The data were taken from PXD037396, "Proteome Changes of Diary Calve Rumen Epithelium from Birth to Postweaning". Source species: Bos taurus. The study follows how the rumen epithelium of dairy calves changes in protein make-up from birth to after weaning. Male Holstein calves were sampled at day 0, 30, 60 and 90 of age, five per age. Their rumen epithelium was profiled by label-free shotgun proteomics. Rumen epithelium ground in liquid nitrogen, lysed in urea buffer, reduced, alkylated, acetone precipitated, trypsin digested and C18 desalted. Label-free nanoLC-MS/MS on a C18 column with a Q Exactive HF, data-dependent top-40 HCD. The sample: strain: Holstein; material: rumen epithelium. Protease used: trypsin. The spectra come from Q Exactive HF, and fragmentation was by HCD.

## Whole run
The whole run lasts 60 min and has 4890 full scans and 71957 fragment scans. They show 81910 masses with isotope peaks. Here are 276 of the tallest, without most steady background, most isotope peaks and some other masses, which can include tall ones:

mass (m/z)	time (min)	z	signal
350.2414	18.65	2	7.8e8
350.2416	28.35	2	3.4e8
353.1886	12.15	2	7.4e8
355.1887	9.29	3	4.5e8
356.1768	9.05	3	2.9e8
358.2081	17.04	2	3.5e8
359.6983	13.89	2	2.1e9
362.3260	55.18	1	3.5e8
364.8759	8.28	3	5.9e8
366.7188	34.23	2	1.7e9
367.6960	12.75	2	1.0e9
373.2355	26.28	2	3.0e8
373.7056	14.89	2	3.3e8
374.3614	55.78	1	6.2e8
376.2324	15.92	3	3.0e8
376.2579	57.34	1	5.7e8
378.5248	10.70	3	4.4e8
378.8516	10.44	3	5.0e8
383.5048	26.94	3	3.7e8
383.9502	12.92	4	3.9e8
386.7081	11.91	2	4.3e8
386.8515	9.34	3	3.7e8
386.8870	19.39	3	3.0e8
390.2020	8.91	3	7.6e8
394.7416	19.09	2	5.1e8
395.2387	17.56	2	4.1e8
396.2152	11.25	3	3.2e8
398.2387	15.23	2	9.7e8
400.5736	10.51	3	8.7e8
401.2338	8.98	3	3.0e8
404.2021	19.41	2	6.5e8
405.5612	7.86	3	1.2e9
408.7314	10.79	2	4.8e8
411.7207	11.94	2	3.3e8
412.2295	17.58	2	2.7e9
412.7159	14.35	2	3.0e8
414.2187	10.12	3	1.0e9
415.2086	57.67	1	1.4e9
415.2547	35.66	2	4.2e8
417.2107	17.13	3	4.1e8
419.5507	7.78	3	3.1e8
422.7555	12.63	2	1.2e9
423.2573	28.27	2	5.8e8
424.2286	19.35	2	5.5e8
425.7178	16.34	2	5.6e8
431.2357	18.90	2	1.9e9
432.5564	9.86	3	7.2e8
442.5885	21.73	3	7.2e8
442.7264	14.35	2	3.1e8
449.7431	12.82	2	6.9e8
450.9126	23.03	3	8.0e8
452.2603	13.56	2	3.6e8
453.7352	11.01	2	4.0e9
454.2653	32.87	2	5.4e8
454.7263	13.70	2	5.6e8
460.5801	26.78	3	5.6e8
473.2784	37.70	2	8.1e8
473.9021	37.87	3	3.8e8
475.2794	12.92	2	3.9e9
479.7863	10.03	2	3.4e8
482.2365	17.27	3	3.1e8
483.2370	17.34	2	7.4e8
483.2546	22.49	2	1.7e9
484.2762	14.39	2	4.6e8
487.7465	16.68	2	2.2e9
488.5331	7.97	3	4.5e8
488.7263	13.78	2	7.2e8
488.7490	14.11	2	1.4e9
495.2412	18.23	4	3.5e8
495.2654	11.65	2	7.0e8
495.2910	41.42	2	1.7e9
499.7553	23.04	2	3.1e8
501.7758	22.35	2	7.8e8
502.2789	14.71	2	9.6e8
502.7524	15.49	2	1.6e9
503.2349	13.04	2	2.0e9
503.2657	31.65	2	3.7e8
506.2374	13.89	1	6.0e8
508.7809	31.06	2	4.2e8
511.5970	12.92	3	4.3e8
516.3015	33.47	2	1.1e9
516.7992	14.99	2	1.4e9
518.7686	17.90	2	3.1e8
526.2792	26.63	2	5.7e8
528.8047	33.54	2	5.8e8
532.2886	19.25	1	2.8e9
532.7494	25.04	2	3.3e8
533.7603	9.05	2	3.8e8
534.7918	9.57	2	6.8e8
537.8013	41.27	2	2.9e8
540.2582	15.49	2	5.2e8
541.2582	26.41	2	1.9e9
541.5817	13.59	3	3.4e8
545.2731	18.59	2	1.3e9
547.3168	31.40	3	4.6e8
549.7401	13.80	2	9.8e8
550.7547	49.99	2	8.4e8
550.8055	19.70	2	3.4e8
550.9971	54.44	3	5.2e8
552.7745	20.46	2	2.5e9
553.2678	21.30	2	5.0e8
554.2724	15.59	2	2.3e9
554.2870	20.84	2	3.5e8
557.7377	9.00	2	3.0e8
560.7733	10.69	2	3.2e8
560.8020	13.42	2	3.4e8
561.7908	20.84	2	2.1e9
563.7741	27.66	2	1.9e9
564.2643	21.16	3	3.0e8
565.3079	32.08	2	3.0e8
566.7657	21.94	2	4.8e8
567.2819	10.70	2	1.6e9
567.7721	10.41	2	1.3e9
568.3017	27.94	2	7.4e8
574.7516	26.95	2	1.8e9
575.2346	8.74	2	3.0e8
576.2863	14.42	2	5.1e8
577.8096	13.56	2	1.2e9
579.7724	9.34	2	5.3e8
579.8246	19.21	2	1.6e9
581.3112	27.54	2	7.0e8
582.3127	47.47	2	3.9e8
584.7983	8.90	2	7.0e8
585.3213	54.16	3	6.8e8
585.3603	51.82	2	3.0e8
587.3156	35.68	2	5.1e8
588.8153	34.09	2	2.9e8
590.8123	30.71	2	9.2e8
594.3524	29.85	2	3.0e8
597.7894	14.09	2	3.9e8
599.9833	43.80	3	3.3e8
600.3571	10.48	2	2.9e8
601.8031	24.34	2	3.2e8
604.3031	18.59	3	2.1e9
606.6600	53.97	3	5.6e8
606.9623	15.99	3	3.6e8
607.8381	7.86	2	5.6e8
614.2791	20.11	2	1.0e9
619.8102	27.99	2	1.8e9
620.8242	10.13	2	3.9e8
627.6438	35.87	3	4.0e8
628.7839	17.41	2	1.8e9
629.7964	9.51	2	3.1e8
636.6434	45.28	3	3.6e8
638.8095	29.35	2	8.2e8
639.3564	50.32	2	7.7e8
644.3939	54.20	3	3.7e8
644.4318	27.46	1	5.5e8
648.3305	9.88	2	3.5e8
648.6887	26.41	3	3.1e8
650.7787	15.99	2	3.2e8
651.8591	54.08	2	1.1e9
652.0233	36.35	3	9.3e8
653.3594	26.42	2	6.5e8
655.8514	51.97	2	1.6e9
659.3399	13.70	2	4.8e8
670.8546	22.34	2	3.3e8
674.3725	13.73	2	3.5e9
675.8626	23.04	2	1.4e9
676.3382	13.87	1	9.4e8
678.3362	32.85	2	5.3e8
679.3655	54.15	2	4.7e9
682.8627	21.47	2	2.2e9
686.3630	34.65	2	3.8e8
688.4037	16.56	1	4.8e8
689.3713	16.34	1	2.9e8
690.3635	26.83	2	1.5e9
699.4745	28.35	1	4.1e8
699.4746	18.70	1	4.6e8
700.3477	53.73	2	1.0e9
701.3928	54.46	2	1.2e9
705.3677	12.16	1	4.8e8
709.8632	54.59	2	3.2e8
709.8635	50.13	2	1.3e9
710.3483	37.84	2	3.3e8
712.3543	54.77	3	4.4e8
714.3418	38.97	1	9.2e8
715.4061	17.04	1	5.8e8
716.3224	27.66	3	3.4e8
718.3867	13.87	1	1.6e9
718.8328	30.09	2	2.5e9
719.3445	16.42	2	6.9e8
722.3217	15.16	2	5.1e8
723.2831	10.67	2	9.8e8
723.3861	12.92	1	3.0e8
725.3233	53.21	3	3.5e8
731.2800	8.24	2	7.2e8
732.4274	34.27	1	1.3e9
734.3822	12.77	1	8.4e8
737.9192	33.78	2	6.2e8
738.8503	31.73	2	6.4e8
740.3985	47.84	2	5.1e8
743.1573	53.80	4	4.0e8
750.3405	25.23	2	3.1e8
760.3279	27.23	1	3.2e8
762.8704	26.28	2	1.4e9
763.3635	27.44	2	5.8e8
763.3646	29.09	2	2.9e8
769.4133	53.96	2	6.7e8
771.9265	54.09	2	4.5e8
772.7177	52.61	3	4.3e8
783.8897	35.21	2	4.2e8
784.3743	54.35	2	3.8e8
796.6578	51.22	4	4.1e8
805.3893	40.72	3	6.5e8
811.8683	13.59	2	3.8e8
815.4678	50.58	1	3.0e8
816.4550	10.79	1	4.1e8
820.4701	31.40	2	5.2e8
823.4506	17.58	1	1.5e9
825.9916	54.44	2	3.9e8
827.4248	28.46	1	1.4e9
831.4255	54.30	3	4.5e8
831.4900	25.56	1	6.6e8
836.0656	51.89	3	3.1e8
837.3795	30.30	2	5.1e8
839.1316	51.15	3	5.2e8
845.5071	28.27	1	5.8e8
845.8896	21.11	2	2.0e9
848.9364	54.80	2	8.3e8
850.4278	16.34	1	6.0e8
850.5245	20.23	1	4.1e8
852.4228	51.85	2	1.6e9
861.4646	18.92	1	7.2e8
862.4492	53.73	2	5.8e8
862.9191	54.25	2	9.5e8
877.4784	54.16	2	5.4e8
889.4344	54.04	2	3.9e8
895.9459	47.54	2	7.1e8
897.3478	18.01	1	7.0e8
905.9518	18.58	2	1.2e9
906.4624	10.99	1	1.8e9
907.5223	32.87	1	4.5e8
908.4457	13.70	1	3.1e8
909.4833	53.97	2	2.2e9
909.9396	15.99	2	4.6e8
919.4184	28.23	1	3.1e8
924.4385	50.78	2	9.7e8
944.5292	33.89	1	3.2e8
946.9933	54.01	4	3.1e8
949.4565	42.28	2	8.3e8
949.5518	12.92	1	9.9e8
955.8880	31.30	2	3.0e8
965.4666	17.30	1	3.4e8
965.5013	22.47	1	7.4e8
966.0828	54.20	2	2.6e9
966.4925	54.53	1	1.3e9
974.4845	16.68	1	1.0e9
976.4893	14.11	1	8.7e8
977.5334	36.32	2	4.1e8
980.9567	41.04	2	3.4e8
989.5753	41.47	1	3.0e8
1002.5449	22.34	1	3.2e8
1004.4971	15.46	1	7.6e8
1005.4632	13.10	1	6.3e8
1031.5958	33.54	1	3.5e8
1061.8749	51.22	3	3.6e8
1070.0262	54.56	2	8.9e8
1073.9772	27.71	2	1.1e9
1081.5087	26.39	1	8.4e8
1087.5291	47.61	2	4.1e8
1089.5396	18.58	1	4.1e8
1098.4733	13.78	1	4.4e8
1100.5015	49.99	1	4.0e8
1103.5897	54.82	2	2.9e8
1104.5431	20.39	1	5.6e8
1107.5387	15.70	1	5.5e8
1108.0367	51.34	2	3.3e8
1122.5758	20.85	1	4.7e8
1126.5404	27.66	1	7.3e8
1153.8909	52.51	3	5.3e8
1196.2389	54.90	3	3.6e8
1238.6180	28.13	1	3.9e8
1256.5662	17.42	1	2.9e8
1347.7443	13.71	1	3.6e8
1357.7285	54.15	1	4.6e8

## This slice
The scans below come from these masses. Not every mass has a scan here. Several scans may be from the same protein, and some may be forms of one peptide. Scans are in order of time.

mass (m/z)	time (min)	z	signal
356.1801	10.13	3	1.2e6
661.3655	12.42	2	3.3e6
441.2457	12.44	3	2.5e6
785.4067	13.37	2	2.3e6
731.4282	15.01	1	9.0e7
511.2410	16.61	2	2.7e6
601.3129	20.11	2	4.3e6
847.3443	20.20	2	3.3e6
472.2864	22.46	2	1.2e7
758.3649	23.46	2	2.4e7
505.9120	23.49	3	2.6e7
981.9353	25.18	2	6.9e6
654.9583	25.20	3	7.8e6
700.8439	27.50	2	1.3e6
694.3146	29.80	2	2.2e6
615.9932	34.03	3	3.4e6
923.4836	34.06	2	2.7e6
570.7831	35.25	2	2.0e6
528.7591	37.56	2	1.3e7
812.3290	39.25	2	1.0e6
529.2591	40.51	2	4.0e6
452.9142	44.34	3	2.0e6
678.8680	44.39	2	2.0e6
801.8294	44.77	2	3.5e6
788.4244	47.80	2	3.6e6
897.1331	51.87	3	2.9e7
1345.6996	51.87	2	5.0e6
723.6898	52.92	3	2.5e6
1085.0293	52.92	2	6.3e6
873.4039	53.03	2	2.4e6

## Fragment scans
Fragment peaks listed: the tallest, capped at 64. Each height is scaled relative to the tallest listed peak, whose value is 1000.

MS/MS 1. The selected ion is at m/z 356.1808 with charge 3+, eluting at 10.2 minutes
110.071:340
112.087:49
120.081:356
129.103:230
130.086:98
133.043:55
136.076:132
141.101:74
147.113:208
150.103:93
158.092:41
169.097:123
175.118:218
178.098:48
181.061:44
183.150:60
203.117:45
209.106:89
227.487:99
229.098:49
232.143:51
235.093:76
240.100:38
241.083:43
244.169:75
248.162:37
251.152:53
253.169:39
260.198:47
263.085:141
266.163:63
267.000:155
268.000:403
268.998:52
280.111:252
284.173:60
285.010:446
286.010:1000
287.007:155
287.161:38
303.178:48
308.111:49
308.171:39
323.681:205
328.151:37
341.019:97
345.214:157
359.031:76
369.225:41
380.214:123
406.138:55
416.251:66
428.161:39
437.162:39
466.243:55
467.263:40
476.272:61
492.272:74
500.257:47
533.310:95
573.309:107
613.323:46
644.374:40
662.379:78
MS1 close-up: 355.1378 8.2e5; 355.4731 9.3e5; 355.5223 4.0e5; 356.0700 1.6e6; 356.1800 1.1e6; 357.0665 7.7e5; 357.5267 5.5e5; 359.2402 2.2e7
Fragment matches: 147.113 = y1; 284.173 = y2; 492.272 = y4; 662.379 = y6; 380.214 = y7 2+; 308.111 = b2; 129.103 = y1-H2O; 130.086 = y1-NH3; 266.163 = y2-H2O; 133.043 = a1; 280.111 = a2; 308.171 = int. AVH; 613.323 = int. PAVHAH; 110.071 = immonium H; 120.081 = immonium F
Plausible peptides:
  C(+57.02)FPAVHAHK - 0.95

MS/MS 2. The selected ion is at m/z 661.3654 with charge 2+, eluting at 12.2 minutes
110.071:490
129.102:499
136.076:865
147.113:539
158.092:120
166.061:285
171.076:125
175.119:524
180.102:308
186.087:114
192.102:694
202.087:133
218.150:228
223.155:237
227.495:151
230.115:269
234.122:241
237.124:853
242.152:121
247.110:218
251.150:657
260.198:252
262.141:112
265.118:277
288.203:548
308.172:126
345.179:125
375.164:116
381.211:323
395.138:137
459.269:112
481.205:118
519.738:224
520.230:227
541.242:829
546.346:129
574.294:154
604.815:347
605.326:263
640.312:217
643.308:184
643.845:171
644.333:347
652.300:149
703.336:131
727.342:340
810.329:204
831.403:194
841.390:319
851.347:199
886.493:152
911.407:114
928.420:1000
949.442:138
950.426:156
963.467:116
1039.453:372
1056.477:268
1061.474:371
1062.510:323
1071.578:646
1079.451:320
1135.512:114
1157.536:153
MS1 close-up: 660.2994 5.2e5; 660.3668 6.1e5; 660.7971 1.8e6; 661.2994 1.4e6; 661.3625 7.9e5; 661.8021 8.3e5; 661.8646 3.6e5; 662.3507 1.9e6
Fragment matches: 147.113 = y1; 260.198 = y2; 886.493 = y9; 1071.578 = y11; 604.815 = y12 2+; 251.150 = b2; 308.172 = b3; 963.467 = b10; 129.102 = y1-H2O; 223.155 = a2; 110.071 = immonium H
Plausible peptides:
  LHGQEAAQGAVLK - 0.99

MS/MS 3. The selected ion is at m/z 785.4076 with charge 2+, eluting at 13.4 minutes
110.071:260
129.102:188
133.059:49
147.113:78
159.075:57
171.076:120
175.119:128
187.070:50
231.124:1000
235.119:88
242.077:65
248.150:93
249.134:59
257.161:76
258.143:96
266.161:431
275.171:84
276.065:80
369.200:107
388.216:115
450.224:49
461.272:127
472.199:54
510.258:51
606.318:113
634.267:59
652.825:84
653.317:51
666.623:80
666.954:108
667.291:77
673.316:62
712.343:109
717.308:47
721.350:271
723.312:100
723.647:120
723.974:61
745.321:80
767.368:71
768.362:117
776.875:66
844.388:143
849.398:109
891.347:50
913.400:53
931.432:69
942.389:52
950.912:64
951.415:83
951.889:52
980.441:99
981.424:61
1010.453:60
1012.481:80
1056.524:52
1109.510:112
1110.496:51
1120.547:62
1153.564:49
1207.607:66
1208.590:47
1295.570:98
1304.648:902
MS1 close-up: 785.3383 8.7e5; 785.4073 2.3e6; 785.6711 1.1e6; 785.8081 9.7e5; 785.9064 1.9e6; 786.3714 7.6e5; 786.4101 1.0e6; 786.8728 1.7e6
Fragment matches: 147.113 = y1; 275.171 = y2; 461.272 = y4; 1120.547 = y10; 1207.607 = y11; 1304.648 = y12; 652.825 = y12 2+; 721.350 = y13 2+; 266.161 = b2; 1010.453 = b9; 712.343 = b13 2+; 129.102 = y1-H2O; 257.161 = y2-H2O; 258.143 = y2-NH3; 248.150 = b2-H2O; 249.134 = b2-NH3; 472.199 = int. PSSAE; 110.071 = immonium H
Plausible peptides:
  KHPSSAEC(+57.02)LVSVQK - 0.99

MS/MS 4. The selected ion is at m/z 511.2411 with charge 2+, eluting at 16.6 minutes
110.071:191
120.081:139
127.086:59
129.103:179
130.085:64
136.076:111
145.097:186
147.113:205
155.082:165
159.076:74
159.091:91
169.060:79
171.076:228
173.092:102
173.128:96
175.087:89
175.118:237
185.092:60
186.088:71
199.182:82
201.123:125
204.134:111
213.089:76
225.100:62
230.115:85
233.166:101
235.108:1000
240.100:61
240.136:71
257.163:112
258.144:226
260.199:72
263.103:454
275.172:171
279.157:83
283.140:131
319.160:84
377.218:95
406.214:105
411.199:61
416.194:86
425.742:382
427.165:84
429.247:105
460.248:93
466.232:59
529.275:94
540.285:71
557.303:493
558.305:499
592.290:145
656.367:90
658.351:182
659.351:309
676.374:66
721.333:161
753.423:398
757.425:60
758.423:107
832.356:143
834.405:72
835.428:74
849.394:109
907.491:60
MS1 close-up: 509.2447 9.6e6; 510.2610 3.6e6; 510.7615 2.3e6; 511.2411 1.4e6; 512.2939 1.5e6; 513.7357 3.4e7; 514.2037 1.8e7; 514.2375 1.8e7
Fragment matches: 147.113 = y1; 275.172 = y2; 406.214 = y3; 592.290 = y4; 721.333 = y5; 849.394 = y6; 173.092 = b2; 129.103 = y1-H2O; 130.085 = y1-NH3; 257.163 = y2-H2O; 258.144 = y2-NH3; 832.356 = y6-NH3; 416.194 = y6-H2O 2+; 155.082 = b2-H2O; 283.140 = b3-H2O; 145.097 = a2; 159.091 = immonium W
Plausible peptides:
  ATQEWMQK - 0.99

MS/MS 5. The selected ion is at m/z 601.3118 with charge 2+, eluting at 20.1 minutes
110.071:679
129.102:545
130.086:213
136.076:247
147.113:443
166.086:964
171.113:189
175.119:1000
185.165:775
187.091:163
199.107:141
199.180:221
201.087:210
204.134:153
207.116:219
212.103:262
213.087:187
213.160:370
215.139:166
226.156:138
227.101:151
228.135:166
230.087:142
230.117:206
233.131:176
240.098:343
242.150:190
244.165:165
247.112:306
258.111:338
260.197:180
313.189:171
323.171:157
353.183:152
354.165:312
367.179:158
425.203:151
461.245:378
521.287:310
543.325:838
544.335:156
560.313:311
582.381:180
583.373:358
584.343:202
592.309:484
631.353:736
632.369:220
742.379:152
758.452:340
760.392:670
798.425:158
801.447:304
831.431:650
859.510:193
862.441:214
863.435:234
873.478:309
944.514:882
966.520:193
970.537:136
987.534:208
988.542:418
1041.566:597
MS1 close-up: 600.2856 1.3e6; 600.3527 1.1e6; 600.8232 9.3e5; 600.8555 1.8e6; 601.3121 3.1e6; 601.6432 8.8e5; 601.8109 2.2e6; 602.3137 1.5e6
Fragment matches: 175.119 = y1; 461.245 = y4; 560.313 = y5; 631.353 = y6; 760.392 = y7; 831.431 = y8; 944.514 = y9; 258.111 = b2; 742.379 = y7-H2O; 240.098 = b2-H2O; 353.183 = b3-H2O; 354.165 = b3-NH3; 425.203 = b4-NH3; 592.309 = prec-H2O 2+; 242.150 = int. AVA
Plausible peptides:
  QELAEAVASQR - 0.99
Likely also present: VM(+15.99)LGETNPADSKPGTIR [z=3] - 247.112 = b2; 543.325 = y5; 758.452 = y7; 873.478 = y8; 1041.566 = y10

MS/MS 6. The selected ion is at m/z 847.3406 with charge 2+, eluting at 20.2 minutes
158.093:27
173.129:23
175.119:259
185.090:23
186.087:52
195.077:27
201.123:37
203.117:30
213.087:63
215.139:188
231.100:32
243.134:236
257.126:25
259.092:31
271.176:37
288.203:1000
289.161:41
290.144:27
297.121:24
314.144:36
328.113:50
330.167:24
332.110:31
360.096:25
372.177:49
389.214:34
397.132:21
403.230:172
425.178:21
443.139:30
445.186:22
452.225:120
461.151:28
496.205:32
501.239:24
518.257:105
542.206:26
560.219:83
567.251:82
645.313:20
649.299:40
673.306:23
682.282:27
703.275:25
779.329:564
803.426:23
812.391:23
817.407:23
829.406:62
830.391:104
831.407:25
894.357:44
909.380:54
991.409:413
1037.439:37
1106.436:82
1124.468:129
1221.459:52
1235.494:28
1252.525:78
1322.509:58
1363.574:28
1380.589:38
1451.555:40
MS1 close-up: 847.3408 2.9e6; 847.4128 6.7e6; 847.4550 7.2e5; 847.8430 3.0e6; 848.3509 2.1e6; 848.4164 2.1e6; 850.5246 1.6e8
Fragment matches: 175.119 = y1; 289.161 = y3; 452.225 = y4; 567.251 = y5; 682.282 = y6; 779.329 = y7; 894.357 = y8; 991.409 = y9; 496.205 = y9 2+; 1106.436 = y10; 1221.459 = y11; 1322.509 = y12; 1451.555 = y13; 243.134 = b2; 372.177 = b3; 703.275 = b6; 158.093 = y1-NH3; 215.139 = a2; 185.090 = int. DP-CO; 213.087 = int. DP; 259.092 = int. EE; 328.113 = int. DDP; 332.110 = int. TDD; 443.139 = int. DDPD; 461.151 = int. ETDD
Plausible peptides:
  LEETDDPDPDDYGGR - 0.99
Likely also present: GAGQQQSQEMMEVDR [z=2] - 186.087 = b3; 290.144 = y2; 314.144 = b4; 389.214 = y3; 518.257 = y4; 649.299 = y5; 909.380 = y7; 1037.439 = y8; 1124.468 = y9; 1252.525 = y10; 1380.589 = y11

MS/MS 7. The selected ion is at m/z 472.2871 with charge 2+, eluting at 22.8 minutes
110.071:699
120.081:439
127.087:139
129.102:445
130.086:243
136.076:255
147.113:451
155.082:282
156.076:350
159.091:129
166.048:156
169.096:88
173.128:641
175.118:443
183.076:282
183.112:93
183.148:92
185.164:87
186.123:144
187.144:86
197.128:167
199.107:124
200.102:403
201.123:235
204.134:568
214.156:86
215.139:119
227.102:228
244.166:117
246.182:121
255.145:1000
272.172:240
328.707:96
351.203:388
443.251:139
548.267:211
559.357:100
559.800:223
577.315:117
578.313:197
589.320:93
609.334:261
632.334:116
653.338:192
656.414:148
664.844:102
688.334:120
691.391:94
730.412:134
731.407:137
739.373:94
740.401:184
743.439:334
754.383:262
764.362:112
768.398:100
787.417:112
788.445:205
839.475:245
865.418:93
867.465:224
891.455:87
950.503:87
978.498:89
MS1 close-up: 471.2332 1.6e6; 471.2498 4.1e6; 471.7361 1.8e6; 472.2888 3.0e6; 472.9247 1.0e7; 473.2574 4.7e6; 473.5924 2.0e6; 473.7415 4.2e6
Fragment matches: -
Plausible peptides: unknown

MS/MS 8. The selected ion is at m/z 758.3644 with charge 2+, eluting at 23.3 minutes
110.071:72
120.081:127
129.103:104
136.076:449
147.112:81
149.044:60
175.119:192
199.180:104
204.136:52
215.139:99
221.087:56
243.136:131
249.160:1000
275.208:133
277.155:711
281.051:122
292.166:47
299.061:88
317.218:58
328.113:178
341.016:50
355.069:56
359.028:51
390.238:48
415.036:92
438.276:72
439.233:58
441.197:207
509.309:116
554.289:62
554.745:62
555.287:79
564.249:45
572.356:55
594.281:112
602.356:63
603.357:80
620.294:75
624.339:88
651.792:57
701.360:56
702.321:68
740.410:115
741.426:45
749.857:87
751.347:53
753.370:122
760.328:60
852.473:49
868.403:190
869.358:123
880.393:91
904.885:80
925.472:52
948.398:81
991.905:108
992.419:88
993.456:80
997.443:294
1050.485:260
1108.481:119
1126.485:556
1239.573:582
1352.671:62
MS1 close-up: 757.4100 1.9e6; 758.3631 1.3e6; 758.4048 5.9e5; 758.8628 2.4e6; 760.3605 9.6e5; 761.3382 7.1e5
Fragment matches: 147.112 = y1; 275.208 = y2; 438.276 = y3; 509.309 = y4; 624.339 = y5; 753.370 = y6; 868.403 = y7; 997.443 = y8; 1126.485 = y9; 1239.573 = y10; 620.294 = y10 2+; 1352.671 = y11; 277.155 = b2; 390.238 = b3; 129.103 = y1-H2O; 1108.481 = y9-H2O; 554.745 = y9-H2O 2+; 249.160 = a2; 749.857 = prec-NH3 2+; 215.139 = int. IE-CO; 243.136 = int. IE; 292.166 = int. YK; 136.076 = immonium Y
Plausible peptides:
  YLIEEDEDAYKK - 0.99

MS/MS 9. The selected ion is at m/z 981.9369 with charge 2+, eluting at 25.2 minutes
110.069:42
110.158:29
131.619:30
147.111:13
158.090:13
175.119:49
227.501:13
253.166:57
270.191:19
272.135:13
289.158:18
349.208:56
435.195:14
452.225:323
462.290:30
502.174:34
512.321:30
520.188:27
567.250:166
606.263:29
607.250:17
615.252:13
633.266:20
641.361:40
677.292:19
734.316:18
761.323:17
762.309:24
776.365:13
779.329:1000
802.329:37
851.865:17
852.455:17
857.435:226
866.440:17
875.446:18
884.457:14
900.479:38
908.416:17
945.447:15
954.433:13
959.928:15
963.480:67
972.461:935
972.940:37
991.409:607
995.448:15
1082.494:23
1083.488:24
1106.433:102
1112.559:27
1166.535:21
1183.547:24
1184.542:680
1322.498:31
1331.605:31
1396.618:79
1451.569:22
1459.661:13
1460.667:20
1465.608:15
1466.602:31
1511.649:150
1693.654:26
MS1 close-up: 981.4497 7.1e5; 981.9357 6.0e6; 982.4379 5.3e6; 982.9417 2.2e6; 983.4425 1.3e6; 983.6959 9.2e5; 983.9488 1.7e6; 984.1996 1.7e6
Against scan 6, the neutral mass is about 269.19 Da heavier. Shared peaks include scan 6's y3, y4, y5, y7, y9, y10, y12 and y13. Shifted by that mass: scan 6's b2 to 512.321 (b4 here), b3 to 641.361 (b5 here), b6 to 972.461 (b8 here).
Fragment matches: 175.119 = y1; 289.158 = y3; 452.225 = y4; 567.250 = y5; 779.329 = y7; 991.409 = y9; 1106.433 = y10; 1322.498 = y12; 1451.569 = y13; 270.191 = b2; 512.321 = b4; 641.361 = b5; 857.435 = b7; 972.461 = b8; 1184.542 = b10; 1396.618 = b12; 1511.649 = b13; 158.090 = y1-NH3; 272.135 = y3-NH3; 435.195 = y4-NH3; 761.323 = y7-H2O; 762.309 = y7-NH3; 253.166 = b2-NH3; 1166.535 = b10-H2O; 972.940 = prec-H2O 2+
Plausible peptides:
  IRLEETDDPDPDDYGGR - 0.99

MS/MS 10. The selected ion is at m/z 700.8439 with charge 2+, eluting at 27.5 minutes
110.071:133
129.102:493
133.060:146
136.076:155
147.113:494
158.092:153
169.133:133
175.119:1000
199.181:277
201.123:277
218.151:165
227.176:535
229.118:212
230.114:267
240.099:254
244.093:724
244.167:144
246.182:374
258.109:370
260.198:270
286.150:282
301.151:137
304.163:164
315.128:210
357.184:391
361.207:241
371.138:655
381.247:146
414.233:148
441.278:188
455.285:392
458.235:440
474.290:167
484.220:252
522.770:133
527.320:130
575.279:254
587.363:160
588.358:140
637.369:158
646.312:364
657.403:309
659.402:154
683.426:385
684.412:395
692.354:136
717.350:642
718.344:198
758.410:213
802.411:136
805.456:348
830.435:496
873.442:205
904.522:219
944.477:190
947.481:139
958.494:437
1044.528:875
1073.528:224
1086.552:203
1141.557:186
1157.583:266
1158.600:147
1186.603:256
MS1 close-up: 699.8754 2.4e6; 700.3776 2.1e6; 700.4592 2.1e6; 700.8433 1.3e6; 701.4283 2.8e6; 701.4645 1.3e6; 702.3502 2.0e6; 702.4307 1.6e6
Fragment matches: 175.119 = y1; 304.163 = y2; 575.279 = y5; 646.312 = y6; 717.350 = y7; 830.435 = y8; 958.494 = y9; 1086.552 = y10; 1157.583 = y11; 244.093 = b2; 315.128 = b3; 158.092 = y1-NH3; 286.150 = y2-H2O
Plausible peptides:
  DQAQQLAAAAEER - 0.99

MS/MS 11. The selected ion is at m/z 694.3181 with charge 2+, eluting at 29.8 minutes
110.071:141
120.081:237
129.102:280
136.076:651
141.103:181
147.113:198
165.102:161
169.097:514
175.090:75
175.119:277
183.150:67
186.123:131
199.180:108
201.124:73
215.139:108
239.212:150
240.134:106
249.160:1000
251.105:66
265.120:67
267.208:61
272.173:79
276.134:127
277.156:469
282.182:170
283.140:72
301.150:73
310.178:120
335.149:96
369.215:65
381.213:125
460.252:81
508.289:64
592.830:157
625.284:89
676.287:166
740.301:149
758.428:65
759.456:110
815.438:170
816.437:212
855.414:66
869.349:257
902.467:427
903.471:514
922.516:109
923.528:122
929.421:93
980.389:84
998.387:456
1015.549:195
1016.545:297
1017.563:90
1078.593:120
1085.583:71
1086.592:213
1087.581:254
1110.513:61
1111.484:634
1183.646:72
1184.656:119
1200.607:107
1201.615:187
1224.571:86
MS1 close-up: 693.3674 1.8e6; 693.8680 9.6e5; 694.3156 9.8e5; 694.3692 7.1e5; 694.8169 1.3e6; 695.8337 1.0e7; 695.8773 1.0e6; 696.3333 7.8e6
Compared with scan 8, this peptide measures about 128.09 Da lighter. Shared peaks include that scan's b2 and y1. Moved by the same mass: that scan's y3 to 310.178 (y2 here), y4 to 381.213 (y3 here), y6 to 625.284 (y5 here), y7 to 740.301 (y6 here), y8 to 869.349 (y7 here).
Fragment matches: 147.113 = y1; 310.178 = y2; 381.213 = y3; 625.284 = y5; 740.301 = y6; 869.349 = y7; 998.387 = y8; 1111.484 = y9; 1224.571 = y10; 277.156 = b2; 129.102 = y1-H2O; 980.389 = y8-H2O; 249.160 = a2; 136.076 = immonium Y
Plausible peptides:
  YLIEEDEDAYK - 0.99

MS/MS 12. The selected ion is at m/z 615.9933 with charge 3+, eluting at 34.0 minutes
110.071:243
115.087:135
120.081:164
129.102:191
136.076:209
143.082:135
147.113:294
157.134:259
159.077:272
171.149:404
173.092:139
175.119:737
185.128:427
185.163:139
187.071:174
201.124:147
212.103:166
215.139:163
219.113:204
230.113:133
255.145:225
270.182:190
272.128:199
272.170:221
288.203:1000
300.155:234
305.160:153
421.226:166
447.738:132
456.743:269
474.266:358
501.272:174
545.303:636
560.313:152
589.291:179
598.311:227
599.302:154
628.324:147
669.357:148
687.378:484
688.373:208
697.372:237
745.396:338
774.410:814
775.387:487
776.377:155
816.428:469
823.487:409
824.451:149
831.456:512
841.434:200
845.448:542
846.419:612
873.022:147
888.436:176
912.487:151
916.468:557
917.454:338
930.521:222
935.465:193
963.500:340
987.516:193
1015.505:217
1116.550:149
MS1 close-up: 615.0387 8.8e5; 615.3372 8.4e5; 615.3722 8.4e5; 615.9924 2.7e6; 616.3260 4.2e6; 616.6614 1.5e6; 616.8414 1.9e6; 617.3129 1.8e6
Fragment matches: 175.119 = y1; 272.170 = y2; 474.266 = y4; 545.303 = y5; 774.410 = y8; 845.448 = y9; 916.468 = y10; 987.516 = y11; 185.128 = b2; 255.145 = y2-NH3; 598.311 = b7-H2O; 669.357 = b8-H2O; 841.434 = b10-H2O; 912.487 = b11-H2O; 157.134 = a2; 212.103 = int. AAS-H2O; 230.113 = int. AAS; 300.155 = int. TTP
Plausible peptides:
  IATTAASAATAAASAAATTPR - 0.99

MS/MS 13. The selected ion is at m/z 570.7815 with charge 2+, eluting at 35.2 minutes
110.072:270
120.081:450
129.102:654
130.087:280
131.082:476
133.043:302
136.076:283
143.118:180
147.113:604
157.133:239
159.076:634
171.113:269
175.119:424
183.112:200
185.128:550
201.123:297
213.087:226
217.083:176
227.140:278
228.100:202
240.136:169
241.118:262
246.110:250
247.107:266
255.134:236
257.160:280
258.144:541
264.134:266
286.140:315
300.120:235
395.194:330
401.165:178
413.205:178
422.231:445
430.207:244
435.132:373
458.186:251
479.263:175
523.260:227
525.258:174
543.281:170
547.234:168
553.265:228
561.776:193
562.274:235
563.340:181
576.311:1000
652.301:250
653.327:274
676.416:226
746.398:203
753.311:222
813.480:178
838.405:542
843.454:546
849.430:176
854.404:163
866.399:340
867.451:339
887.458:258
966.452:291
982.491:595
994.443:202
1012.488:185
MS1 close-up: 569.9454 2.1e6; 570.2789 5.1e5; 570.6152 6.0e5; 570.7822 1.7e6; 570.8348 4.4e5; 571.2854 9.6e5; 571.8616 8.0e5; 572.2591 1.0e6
Fragment matches: 147.113 = y1; 479.263 = y4; 240.136 = y4 2+; 576.311 = y5; 849.430 = y7; 1012.488 = y8; 866.399 = b7; 994.443 = b8; 129.102 = y1-H2O; 130.087 = y1-NH3; 257.160 = y2-H2O; 258.144 = y2-NH3; 435.132 = b3-NH3; 547.234 = b4-H2O; 264.134 = a2; 966.452 = a8; 561.776 = prec-H2O 2+; 562.274 = prec-NH3 2+; 430.207 = int. PGFQ; 120.081 = immonium F; 133.043 = immonium C(cam); 136.076 = immonium Y
Plausible peptides:
  QYC(+57.02)LPGFQK - 0.99

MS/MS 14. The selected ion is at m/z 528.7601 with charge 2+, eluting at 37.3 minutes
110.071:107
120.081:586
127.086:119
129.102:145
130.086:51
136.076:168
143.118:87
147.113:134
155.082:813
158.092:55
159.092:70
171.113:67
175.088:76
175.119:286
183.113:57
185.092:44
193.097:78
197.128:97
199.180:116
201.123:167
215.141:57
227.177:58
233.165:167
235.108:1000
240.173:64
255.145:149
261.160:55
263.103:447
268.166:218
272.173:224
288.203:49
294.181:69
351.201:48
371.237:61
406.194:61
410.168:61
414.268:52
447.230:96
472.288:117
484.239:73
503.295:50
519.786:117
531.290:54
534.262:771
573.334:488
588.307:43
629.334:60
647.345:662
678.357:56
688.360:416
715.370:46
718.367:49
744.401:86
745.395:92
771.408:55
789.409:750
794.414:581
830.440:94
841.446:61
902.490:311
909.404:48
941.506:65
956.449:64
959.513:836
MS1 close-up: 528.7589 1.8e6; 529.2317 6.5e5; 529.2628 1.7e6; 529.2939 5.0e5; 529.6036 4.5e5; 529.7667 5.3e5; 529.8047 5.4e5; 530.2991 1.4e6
Fragment matches: 175.119 = y1; 447.230 = y4; 534.262 = y5; 647.345 = y6; 794.414 = y7; 263.103 = b2; 410.168 = b3; 158.092 = y1-NH3; 629.334 = y6-H2O; 235.108 = a2; 120.081 = immonium F
Plausible peptides:
  DFFLSNASR - 0.99

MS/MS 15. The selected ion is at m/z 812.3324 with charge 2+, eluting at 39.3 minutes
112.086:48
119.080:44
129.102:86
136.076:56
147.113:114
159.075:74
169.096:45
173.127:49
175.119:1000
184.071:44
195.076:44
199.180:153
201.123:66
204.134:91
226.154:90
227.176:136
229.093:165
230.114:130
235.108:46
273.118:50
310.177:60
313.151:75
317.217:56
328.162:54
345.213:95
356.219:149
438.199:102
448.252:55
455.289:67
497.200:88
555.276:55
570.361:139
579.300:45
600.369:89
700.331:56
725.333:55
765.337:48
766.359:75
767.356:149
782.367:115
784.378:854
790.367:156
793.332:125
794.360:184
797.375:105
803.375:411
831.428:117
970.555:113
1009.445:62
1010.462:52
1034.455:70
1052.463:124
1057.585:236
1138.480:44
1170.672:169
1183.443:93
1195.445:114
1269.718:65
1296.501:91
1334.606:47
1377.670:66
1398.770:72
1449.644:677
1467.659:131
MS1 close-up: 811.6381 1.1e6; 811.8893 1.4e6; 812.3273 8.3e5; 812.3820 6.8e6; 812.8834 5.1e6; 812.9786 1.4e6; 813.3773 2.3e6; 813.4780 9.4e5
Fragment matches: 147.113 = y1; 310.177 = y2; 1195.445 = y9; 1296.501 = y10; 229.093 = b2; 328.162 = b3; 1183.443 = b10; 129.102 = y1-H2O; 136.076 = immonium Y
Plausible peptides:
  NNVTPDMMEEMYK with a sodium ion in place of a proton (+21.982 Da); the site is not settled - 0.40
  none of these - 0.60

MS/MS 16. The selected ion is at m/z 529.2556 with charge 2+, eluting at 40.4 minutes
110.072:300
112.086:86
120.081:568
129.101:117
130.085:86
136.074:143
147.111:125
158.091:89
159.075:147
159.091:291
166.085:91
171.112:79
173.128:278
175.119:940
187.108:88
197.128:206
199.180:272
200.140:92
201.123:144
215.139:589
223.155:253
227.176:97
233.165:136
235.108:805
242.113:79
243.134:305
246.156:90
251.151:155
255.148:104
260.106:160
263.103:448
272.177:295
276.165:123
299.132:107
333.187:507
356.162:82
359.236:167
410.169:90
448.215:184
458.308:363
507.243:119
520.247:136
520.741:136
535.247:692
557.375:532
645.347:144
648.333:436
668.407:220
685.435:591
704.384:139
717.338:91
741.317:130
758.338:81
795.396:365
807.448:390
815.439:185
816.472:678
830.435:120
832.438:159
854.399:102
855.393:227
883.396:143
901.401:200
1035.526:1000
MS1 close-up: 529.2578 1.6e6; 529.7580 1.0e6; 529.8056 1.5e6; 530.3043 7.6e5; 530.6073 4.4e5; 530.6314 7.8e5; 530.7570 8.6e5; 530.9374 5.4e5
Relative to scan 14, the neutral mass is about 0.99 Da heavier. Shared peaks include scan 14's b2, b3 and y1. Moved by the same mass: scan 14's y4 to 448.215, y5 to 535.247, y6 to 648.333, y7 to 795.396.
Fragment matches: 175.119 = y1; 333.187 = y3; 448.215 = y4; 535.247 = y5; 648.333 = y6; 795.396 = y7; 263.103 = b2; 410.169 = b3; 883.396 = b8; 158.091 = y1-NH3; 235.108 = a2; 855.393 = a8; 520.247 = prec-H2O 2+; 520.741 = prec-NH3 2+; 112.086 = immonium R-NH3; 120.081 = immonium F
Plausible peptides:
  DFFLSN(+0.98)ASR - 0.90

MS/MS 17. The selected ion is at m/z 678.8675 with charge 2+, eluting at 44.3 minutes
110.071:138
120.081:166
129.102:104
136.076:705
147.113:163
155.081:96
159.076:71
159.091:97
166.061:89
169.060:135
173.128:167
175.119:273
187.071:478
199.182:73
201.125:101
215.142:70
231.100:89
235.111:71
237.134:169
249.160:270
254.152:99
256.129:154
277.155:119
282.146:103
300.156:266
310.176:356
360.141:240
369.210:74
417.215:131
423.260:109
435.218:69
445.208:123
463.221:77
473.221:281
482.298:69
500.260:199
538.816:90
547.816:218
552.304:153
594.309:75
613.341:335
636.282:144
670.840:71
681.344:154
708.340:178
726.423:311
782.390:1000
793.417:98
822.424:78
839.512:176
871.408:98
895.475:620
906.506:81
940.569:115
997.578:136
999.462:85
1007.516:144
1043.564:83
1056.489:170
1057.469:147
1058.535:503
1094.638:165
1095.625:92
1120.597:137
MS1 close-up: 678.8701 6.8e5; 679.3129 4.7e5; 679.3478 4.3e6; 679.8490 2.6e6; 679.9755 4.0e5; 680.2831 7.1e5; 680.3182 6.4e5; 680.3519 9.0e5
Fragment matches: 175.119 = y1; 500.260 = y4; 613.341 = y5; 726.423 = y6; 839.512 = y7; 940.569 = y8; 997.578 = y9; 1094.638 = y10; 547.816 = y10 2+; 538.816 = y10-H2O 2+; 235.111 = a2; 256.129 = int. PGT; 482.298 = int. PGTLL; 110.071 = immonium H; 120.081 = immonium F
Plausible peptides:
  FDPGTLLLSTHR - 0.99
Likely also present: EGLYITEEIYK [z=2] - 147.113 = y1; 187.071 = b2; 300.156 = b3; 310.176 = y2; 423.260 = y3; 463.221 = b4; 552.304 = y4; 681.344 = y5; 782.390 = y6; 895.475 = y7; 1058.535 = y8

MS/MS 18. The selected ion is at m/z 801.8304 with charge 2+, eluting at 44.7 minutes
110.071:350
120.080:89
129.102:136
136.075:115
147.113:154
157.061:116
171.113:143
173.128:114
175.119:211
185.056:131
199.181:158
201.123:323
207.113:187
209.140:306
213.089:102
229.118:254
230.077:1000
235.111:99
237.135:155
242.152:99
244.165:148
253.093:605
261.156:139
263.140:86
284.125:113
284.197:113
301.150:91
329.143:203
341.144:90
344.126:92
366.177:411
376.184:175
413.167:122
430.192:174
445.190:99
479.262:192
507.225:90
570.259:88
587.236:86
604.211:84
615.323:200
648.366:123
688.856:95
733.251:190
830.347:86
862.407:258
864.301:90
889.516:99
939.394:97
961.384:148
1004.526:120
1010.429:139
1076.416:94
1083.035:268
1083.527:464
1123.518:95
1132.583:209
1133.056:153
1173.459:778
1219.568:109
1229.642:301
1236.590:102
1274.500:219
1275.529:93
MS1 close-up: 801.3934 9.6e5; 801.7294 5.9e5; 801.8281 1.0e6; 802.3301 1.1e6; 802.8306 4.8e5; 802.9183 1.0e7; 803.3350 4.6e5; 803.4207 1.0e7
Fragment matches: 147.113 = y1; 570.259 = y4; 830.347 = y6; 961.384 = y7; 1076.416 = y8; 1173.459 = y9; 587.236 = y9 2+; 1274.500 = y10; 230.077 = b2; 329.143 = b3; 430.192 = b4; 129.102 = y1-H2O; 413.167 = b4-NH3; 301.150 = a3; 344.126 = int. PDM; 604.211 = int. PDMME; 733.251 = int. PDMMEE; 136.075 = immonium Y
Plausible peptides:
  NN(+0.98)VTPDMMEEMYK - 0.85
  N(+0.98)NVTPDMMEEMYK - 0.15
Too few site-determining ions to place the modification firmly.

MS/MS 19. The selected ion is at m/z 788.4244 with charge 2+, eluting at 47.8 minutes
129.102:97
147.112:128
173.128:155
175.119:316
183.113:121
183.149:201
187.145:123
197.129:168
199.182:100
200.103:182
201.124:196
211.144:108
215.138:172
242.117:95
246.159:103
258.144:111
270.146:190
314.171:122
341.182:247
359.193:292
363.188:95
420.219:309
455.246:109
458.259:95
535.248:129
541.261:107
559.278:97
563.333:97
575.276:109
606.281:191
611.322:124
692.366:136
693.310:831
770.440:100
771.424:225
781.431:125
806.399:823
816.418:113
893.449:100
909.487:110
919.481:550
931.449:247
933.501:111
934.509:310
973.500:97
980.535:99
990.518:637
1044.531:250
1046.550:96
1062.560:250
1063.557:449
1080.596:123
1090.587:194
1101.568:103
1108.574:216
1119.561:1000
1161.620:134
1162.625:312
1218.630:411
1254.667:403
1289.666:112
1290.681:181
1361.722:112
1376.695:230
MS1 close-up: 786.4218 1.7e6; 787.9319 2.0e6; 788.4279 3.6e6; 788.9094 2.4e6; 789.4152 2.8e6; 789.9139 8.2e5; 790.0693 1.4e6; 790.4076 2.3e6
Fragment matches: 175.119 = y1; 563.333 = y4; 692.366 = y5; 934.509 = y7; 1063.557 = y8; 1162.625 = y9; 1290.681 = y10; 1361.722 = y11; 215.138 = b2; 197.129 = b2-H2O; 1108.574 = b10-H2O; 187.145 = a2
Plausible peptides:
  LTAQVEQ(+0.98)LELFQR - 0.95

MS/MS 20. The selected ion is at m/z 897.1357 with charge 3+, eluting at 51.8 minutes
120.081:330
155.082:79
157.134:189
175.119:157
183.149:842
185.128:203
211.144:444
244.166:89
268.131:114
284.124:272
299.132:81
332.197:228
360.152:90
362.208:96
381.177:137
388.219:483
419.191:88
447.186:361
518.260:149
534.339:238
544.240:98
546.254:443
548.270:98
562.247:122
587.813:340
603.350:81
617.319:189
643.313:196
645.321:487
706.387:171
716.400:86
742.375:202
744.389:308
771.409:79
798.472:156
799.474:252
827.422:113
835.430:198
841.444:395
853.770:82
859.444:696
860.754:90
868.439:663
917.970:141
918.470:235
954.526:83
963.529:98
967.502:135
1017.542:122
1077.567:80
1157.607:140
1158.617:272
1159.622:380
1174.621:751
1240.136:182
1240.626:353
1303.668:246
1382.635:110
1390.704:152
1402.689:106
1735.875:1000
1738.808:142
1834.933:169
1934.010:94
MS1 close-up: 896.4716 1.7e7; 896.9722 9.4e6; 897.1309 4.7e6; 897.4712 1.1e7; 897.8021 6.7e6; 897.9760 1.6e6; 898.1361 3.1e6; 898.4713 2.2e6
Fragment matches: 175.119 = y1; 534.339 = y4; 706.387 = y6; 835.430 = y7; 963.529 = y8; 1077.567 = y9; 1174.621 = y10; 587.813 = y10 2+; 1303.668 = y11; 1735.875 = y15; 868.439 = y15 2+; 1834.933 = y16; 917.970 = y16 2+; 1934.010 = y17; 967.502 = y17 2+; 1240.136 = y22 2+; 859.444 = y23 3+; 211.144 = b2; 954.526 = b9; 1157.607 = y10-NH3; 183.149 = a2; 155.082 = int. PG; 284.124 = int. PGE; 362.208 = int. YVV; 381.177 = int. PPGE; 419.191 = int. GDFV; 447.186 = int. PGEY; 544.240 = int. PPGEY; 546.254 = int. PGEYV; 562.247 = int. PSTFE; 643.313 = int. PPGEYV; 645.321 = int. PGEYVV; 120.081 = immonium F; 918.470 = y16 2+ M+1
Plausible peptides:
  LPPGEYVVVPSTFEPNKEGDFVLR - 0.99

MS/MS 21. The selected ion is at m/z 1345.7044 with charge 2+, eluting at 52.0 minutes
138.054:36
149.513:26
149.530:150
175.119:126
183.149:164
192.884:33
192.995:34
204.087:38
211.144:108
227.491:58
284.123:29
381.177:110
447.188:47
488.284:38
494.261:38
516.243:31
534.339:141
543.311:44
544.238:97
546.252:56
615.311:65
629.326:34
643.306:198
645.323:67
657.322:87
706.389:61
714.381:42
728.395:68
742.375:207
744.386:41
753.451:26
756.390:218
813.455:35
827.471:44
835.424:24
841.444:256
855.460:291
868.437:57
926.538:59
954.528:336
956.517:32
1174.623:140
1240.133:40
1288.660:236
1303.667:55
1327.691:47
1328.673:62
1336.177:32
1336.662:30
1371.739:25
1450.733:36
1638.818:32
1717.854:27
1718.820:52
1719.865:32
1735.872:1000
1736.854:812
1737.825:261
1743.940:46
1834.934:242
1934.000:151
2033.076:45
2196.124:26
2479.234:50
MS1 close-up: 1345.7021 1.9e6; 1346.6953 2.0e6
Fragment matches: 175.119 = y1; 534.339 = y4; 706.389 = y6; 835.424 = y7; 1174.623 = y10; 1303.667 = y11; 1450.733 = y12; 1638.818 = y14; 1735.872 = y15; 868.437 = y15 2+; 1834.934 = y16; 1934.000 = y17; 2033.076 = y18; 2196.124 = y19; 2479.234 = y22; 1240.133 = y22 2+; 1288.660 = y23 2+; 211.144 = b2; 494.261 = b5; 657.322 = b6; 756.390 = b7; 855.460 = b8; 954.528 = b9; 1717.854 = y15-H2O; 1718.820 = y15-NH3; 183.149 = a2; 629.326 = a6; 728.395 = a7; 827.471 = a8; 926.538 = a9; 1336.177 = prec-H2O 2+; 284.123 = int. PGE; 381.177 = int. PPGE; 447.188 = int. PGEY; 544.238 = int. PPGEY; 546.252 = int. PGEYV; 643.306 = int. PPGEYV; 645.323 = int. PGEYVV
Plausible peptides:
  LPPGEYVVVPSTFEPNKEGDFVLR with an M+1 precursor - 0.99

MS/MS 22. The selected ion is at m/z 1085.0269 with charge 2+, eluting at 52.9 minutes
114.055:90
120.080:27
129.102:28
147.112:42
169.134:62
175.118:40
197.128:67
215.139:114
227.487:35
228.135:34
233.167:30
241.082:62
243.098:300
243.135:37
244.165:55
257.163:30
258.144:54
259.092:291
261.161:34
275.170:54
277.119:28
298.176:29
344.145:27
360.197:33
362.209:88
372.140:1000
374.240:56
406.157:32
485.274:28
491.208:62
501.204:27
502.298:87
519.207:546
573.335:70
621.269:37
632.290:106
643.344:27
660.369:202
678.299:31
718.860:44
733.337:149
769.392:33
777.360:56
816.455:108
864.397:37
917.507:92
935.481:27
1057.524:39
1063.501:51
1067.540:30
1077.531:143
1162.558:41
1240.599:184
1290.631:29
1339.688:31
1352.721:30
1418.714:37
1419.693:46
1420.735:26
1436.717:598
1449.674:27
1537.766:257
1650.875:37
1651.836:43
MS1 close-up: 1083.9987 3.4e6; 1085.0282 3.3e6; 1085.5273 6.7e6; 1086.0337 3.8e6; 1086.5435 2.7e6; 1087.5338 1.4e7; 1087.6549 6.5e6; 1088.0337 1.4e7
Fragment matches: 147.112 = y1; 275.170 = y2; 374.240 = y3; 502.298 = y4; 573.335 = y5; 660.369 = y6; 816.455 = y8; 917.507 = y9; 1077.531 = y10; 1240.599 = y11; 1436.717 = y13; 718.860 = y13 2+; 1537.766 = y14; 769.392 = y14 2+; 1650.875 = y15; 114.055 = b1; 243.098 = b2; 372.140 = b3; 519.207 = b4; 632.290 = b5; 733.337 = b6; 129.102 = y1-H2O; 257.163 = y2-H2O; 258.144 = y2-NH3; 485.274 = y4-NH3; 643.344 = y6-NH3; 1418.714 = y13-H2O; 1419.693 = y13-NH3; 501.204 = b4-H2O; 344.145 = a3; 169.134 = int. PV-CO; 197.128 = int. PV; 215.139 = int. IT; 228.135 = int. QV; 241.082 = int. EE-H2O; 259.092 = int. EE; 261.161 = int. FI; 277.119 = int. EF; 298.176 = int. TPV; 362.209 = int. FIT; 406.157 = int. EEF; 621.269 = int. PVYC(+57.02)T; 120.080 = immonium F
Plausible peptides:
  (+42.01)-AEEFITPVYC(+57.02)TGVSAQVQK - 0.99

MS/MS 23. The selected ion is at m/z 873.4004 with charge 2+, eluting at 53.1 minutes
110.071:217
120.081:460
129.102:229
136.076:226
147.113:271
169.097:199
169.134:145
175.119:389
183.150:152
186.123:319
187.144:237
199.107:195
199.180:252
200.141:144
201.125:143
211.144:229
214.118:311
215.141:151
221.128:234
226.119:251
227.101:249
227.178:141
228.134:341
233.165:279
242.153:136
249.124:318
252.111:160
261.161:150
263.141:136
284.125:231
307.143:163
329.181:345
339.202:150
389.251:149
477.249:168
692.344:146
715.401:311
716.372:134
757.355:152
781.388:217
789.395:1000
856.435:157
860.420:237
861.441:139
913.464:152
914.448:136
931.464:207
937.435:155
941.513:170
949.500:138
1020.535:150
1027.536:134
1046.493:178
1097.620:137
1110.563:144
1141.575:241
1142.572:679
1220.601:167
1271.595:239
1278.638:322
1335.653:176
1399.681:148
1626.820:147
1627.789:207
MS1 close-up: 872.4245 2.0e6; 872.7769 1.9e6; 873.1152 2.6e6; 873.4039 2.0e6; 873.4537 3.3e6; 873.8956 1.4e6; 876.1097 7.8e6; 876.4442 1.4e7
Fragment matches: -
Plausible peptides: no reliable match

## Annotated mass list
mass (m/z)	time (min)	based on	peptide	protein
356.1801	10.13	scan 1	C(+57.02)FPAVHAHK	SLC44A2
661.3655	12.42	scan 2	LHGQEAAQGAVLK	NUMA1
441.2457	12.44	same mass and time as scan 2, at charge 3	LHGQEAAQGAVLK	NUMA1
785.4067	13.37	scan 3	KHPSSAEC(+57.02)LVSVQK	NUMA1
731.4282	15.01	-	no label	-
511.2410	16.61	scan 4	ATQEWMQK	NUMA1
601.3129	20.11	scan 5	QELAEAVASQR	NUMA1
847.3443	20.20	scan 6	LEETDDPDPDDYGGR	CAPN1
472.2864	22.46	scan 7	no label	-
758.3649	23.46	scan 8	YLIEEDEDAYKK	RPL5
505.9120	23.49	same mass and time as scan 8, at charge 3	YLIEEDEDAYKK	RPL5
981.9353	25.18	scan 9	IRLEETDDPDPDDYGGR	CAPN1
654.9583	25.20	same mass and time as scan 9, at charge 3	IRLEETDDPDPDDYGGR	CAPN1
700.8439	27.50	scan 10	DQAQQLAAAAEER	NUMA1
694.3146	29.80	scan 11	YLIEEDEDAYK	RPL5
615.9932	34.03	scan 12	IATTAASAATAAASAAATTPR	NUMA1
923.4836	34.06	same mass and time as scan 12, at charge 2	IATTAASAATAAASAAATTPR	NUMA1
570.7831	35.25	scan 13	QYC(+57.02)LPGFQK	SLC44A2
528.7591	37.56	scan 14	DFFLSNASR	CAPN1
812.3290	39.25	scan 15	NNVTPDMMEEMYK and a sodium ion in place of a proton (+21.982 Da), position not fixed by the fragments (only a guess)	RPL5, if the peptide is right
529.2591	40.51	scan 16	DFFLSN(+0.98)ASR	CAPN1
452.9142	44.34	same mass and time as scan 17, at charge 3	FDPGTLLLSTHR	VPS36
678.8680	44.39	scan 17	FDPGTLLLSTHR	VPS36
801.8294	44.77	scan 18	NN(+0.98)VTPDMMEEMYK (site uncertain)	RPL5
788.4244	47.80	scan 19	LTAQVEQ(+0.98)LELFQR	NUMA1
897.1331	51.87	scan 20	LPPGEYVVVPSTFEPNKEGDFVLR	CAPN1
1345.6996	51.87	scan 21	LPPGEYVVVPSTFEPNKEGDFVLR with an M+1 precursor	CAPN1
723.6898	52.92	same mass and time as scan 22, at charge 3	(+42.01)-AEEFITPVYC(+57.02)TGVSAQVQK	CAPN1
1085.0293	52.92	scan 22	(+42.01)-AEEFITPVYC(+57.02)TGVSAQVQK	CAPN1
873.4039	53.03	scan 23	no label	-

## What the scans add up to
- Scans 1 and 13: 2 peptides of Choline transporter-like protein 2 (SLC44A2, A5D7H3). These scans cover residues 137-145 and 172-180 of its 706 residues.
- Scans 2, 3, 4, 5, 10, 12 and 19: 7 peptides of Nuclear mitotic apparatus protein 1 (NUMA1, A0ABI0P0E9). These scans cover residues 73-86, 350-357, 579-591, 786-796, 1068-1080, 1532-1544 and 2087-2107 of its 2114 residues.
- Scans 6, 9, 14, 16, 20, 21 and 22: 5 peptides of Calpain-1 catalytic subunit (CAPN1, Q27970). These scans cover residues 2-20, 399-415, 465-473 and 491-514 of its 716 residues.
- Scans 8, 11 and 18: 3 peptides of Large ribosomal subunit protein uL18 (RPL5, Q58DW5). These scans cover residues 210-221 and 229-241 of its 297 residues. Scan 15 may belong here too.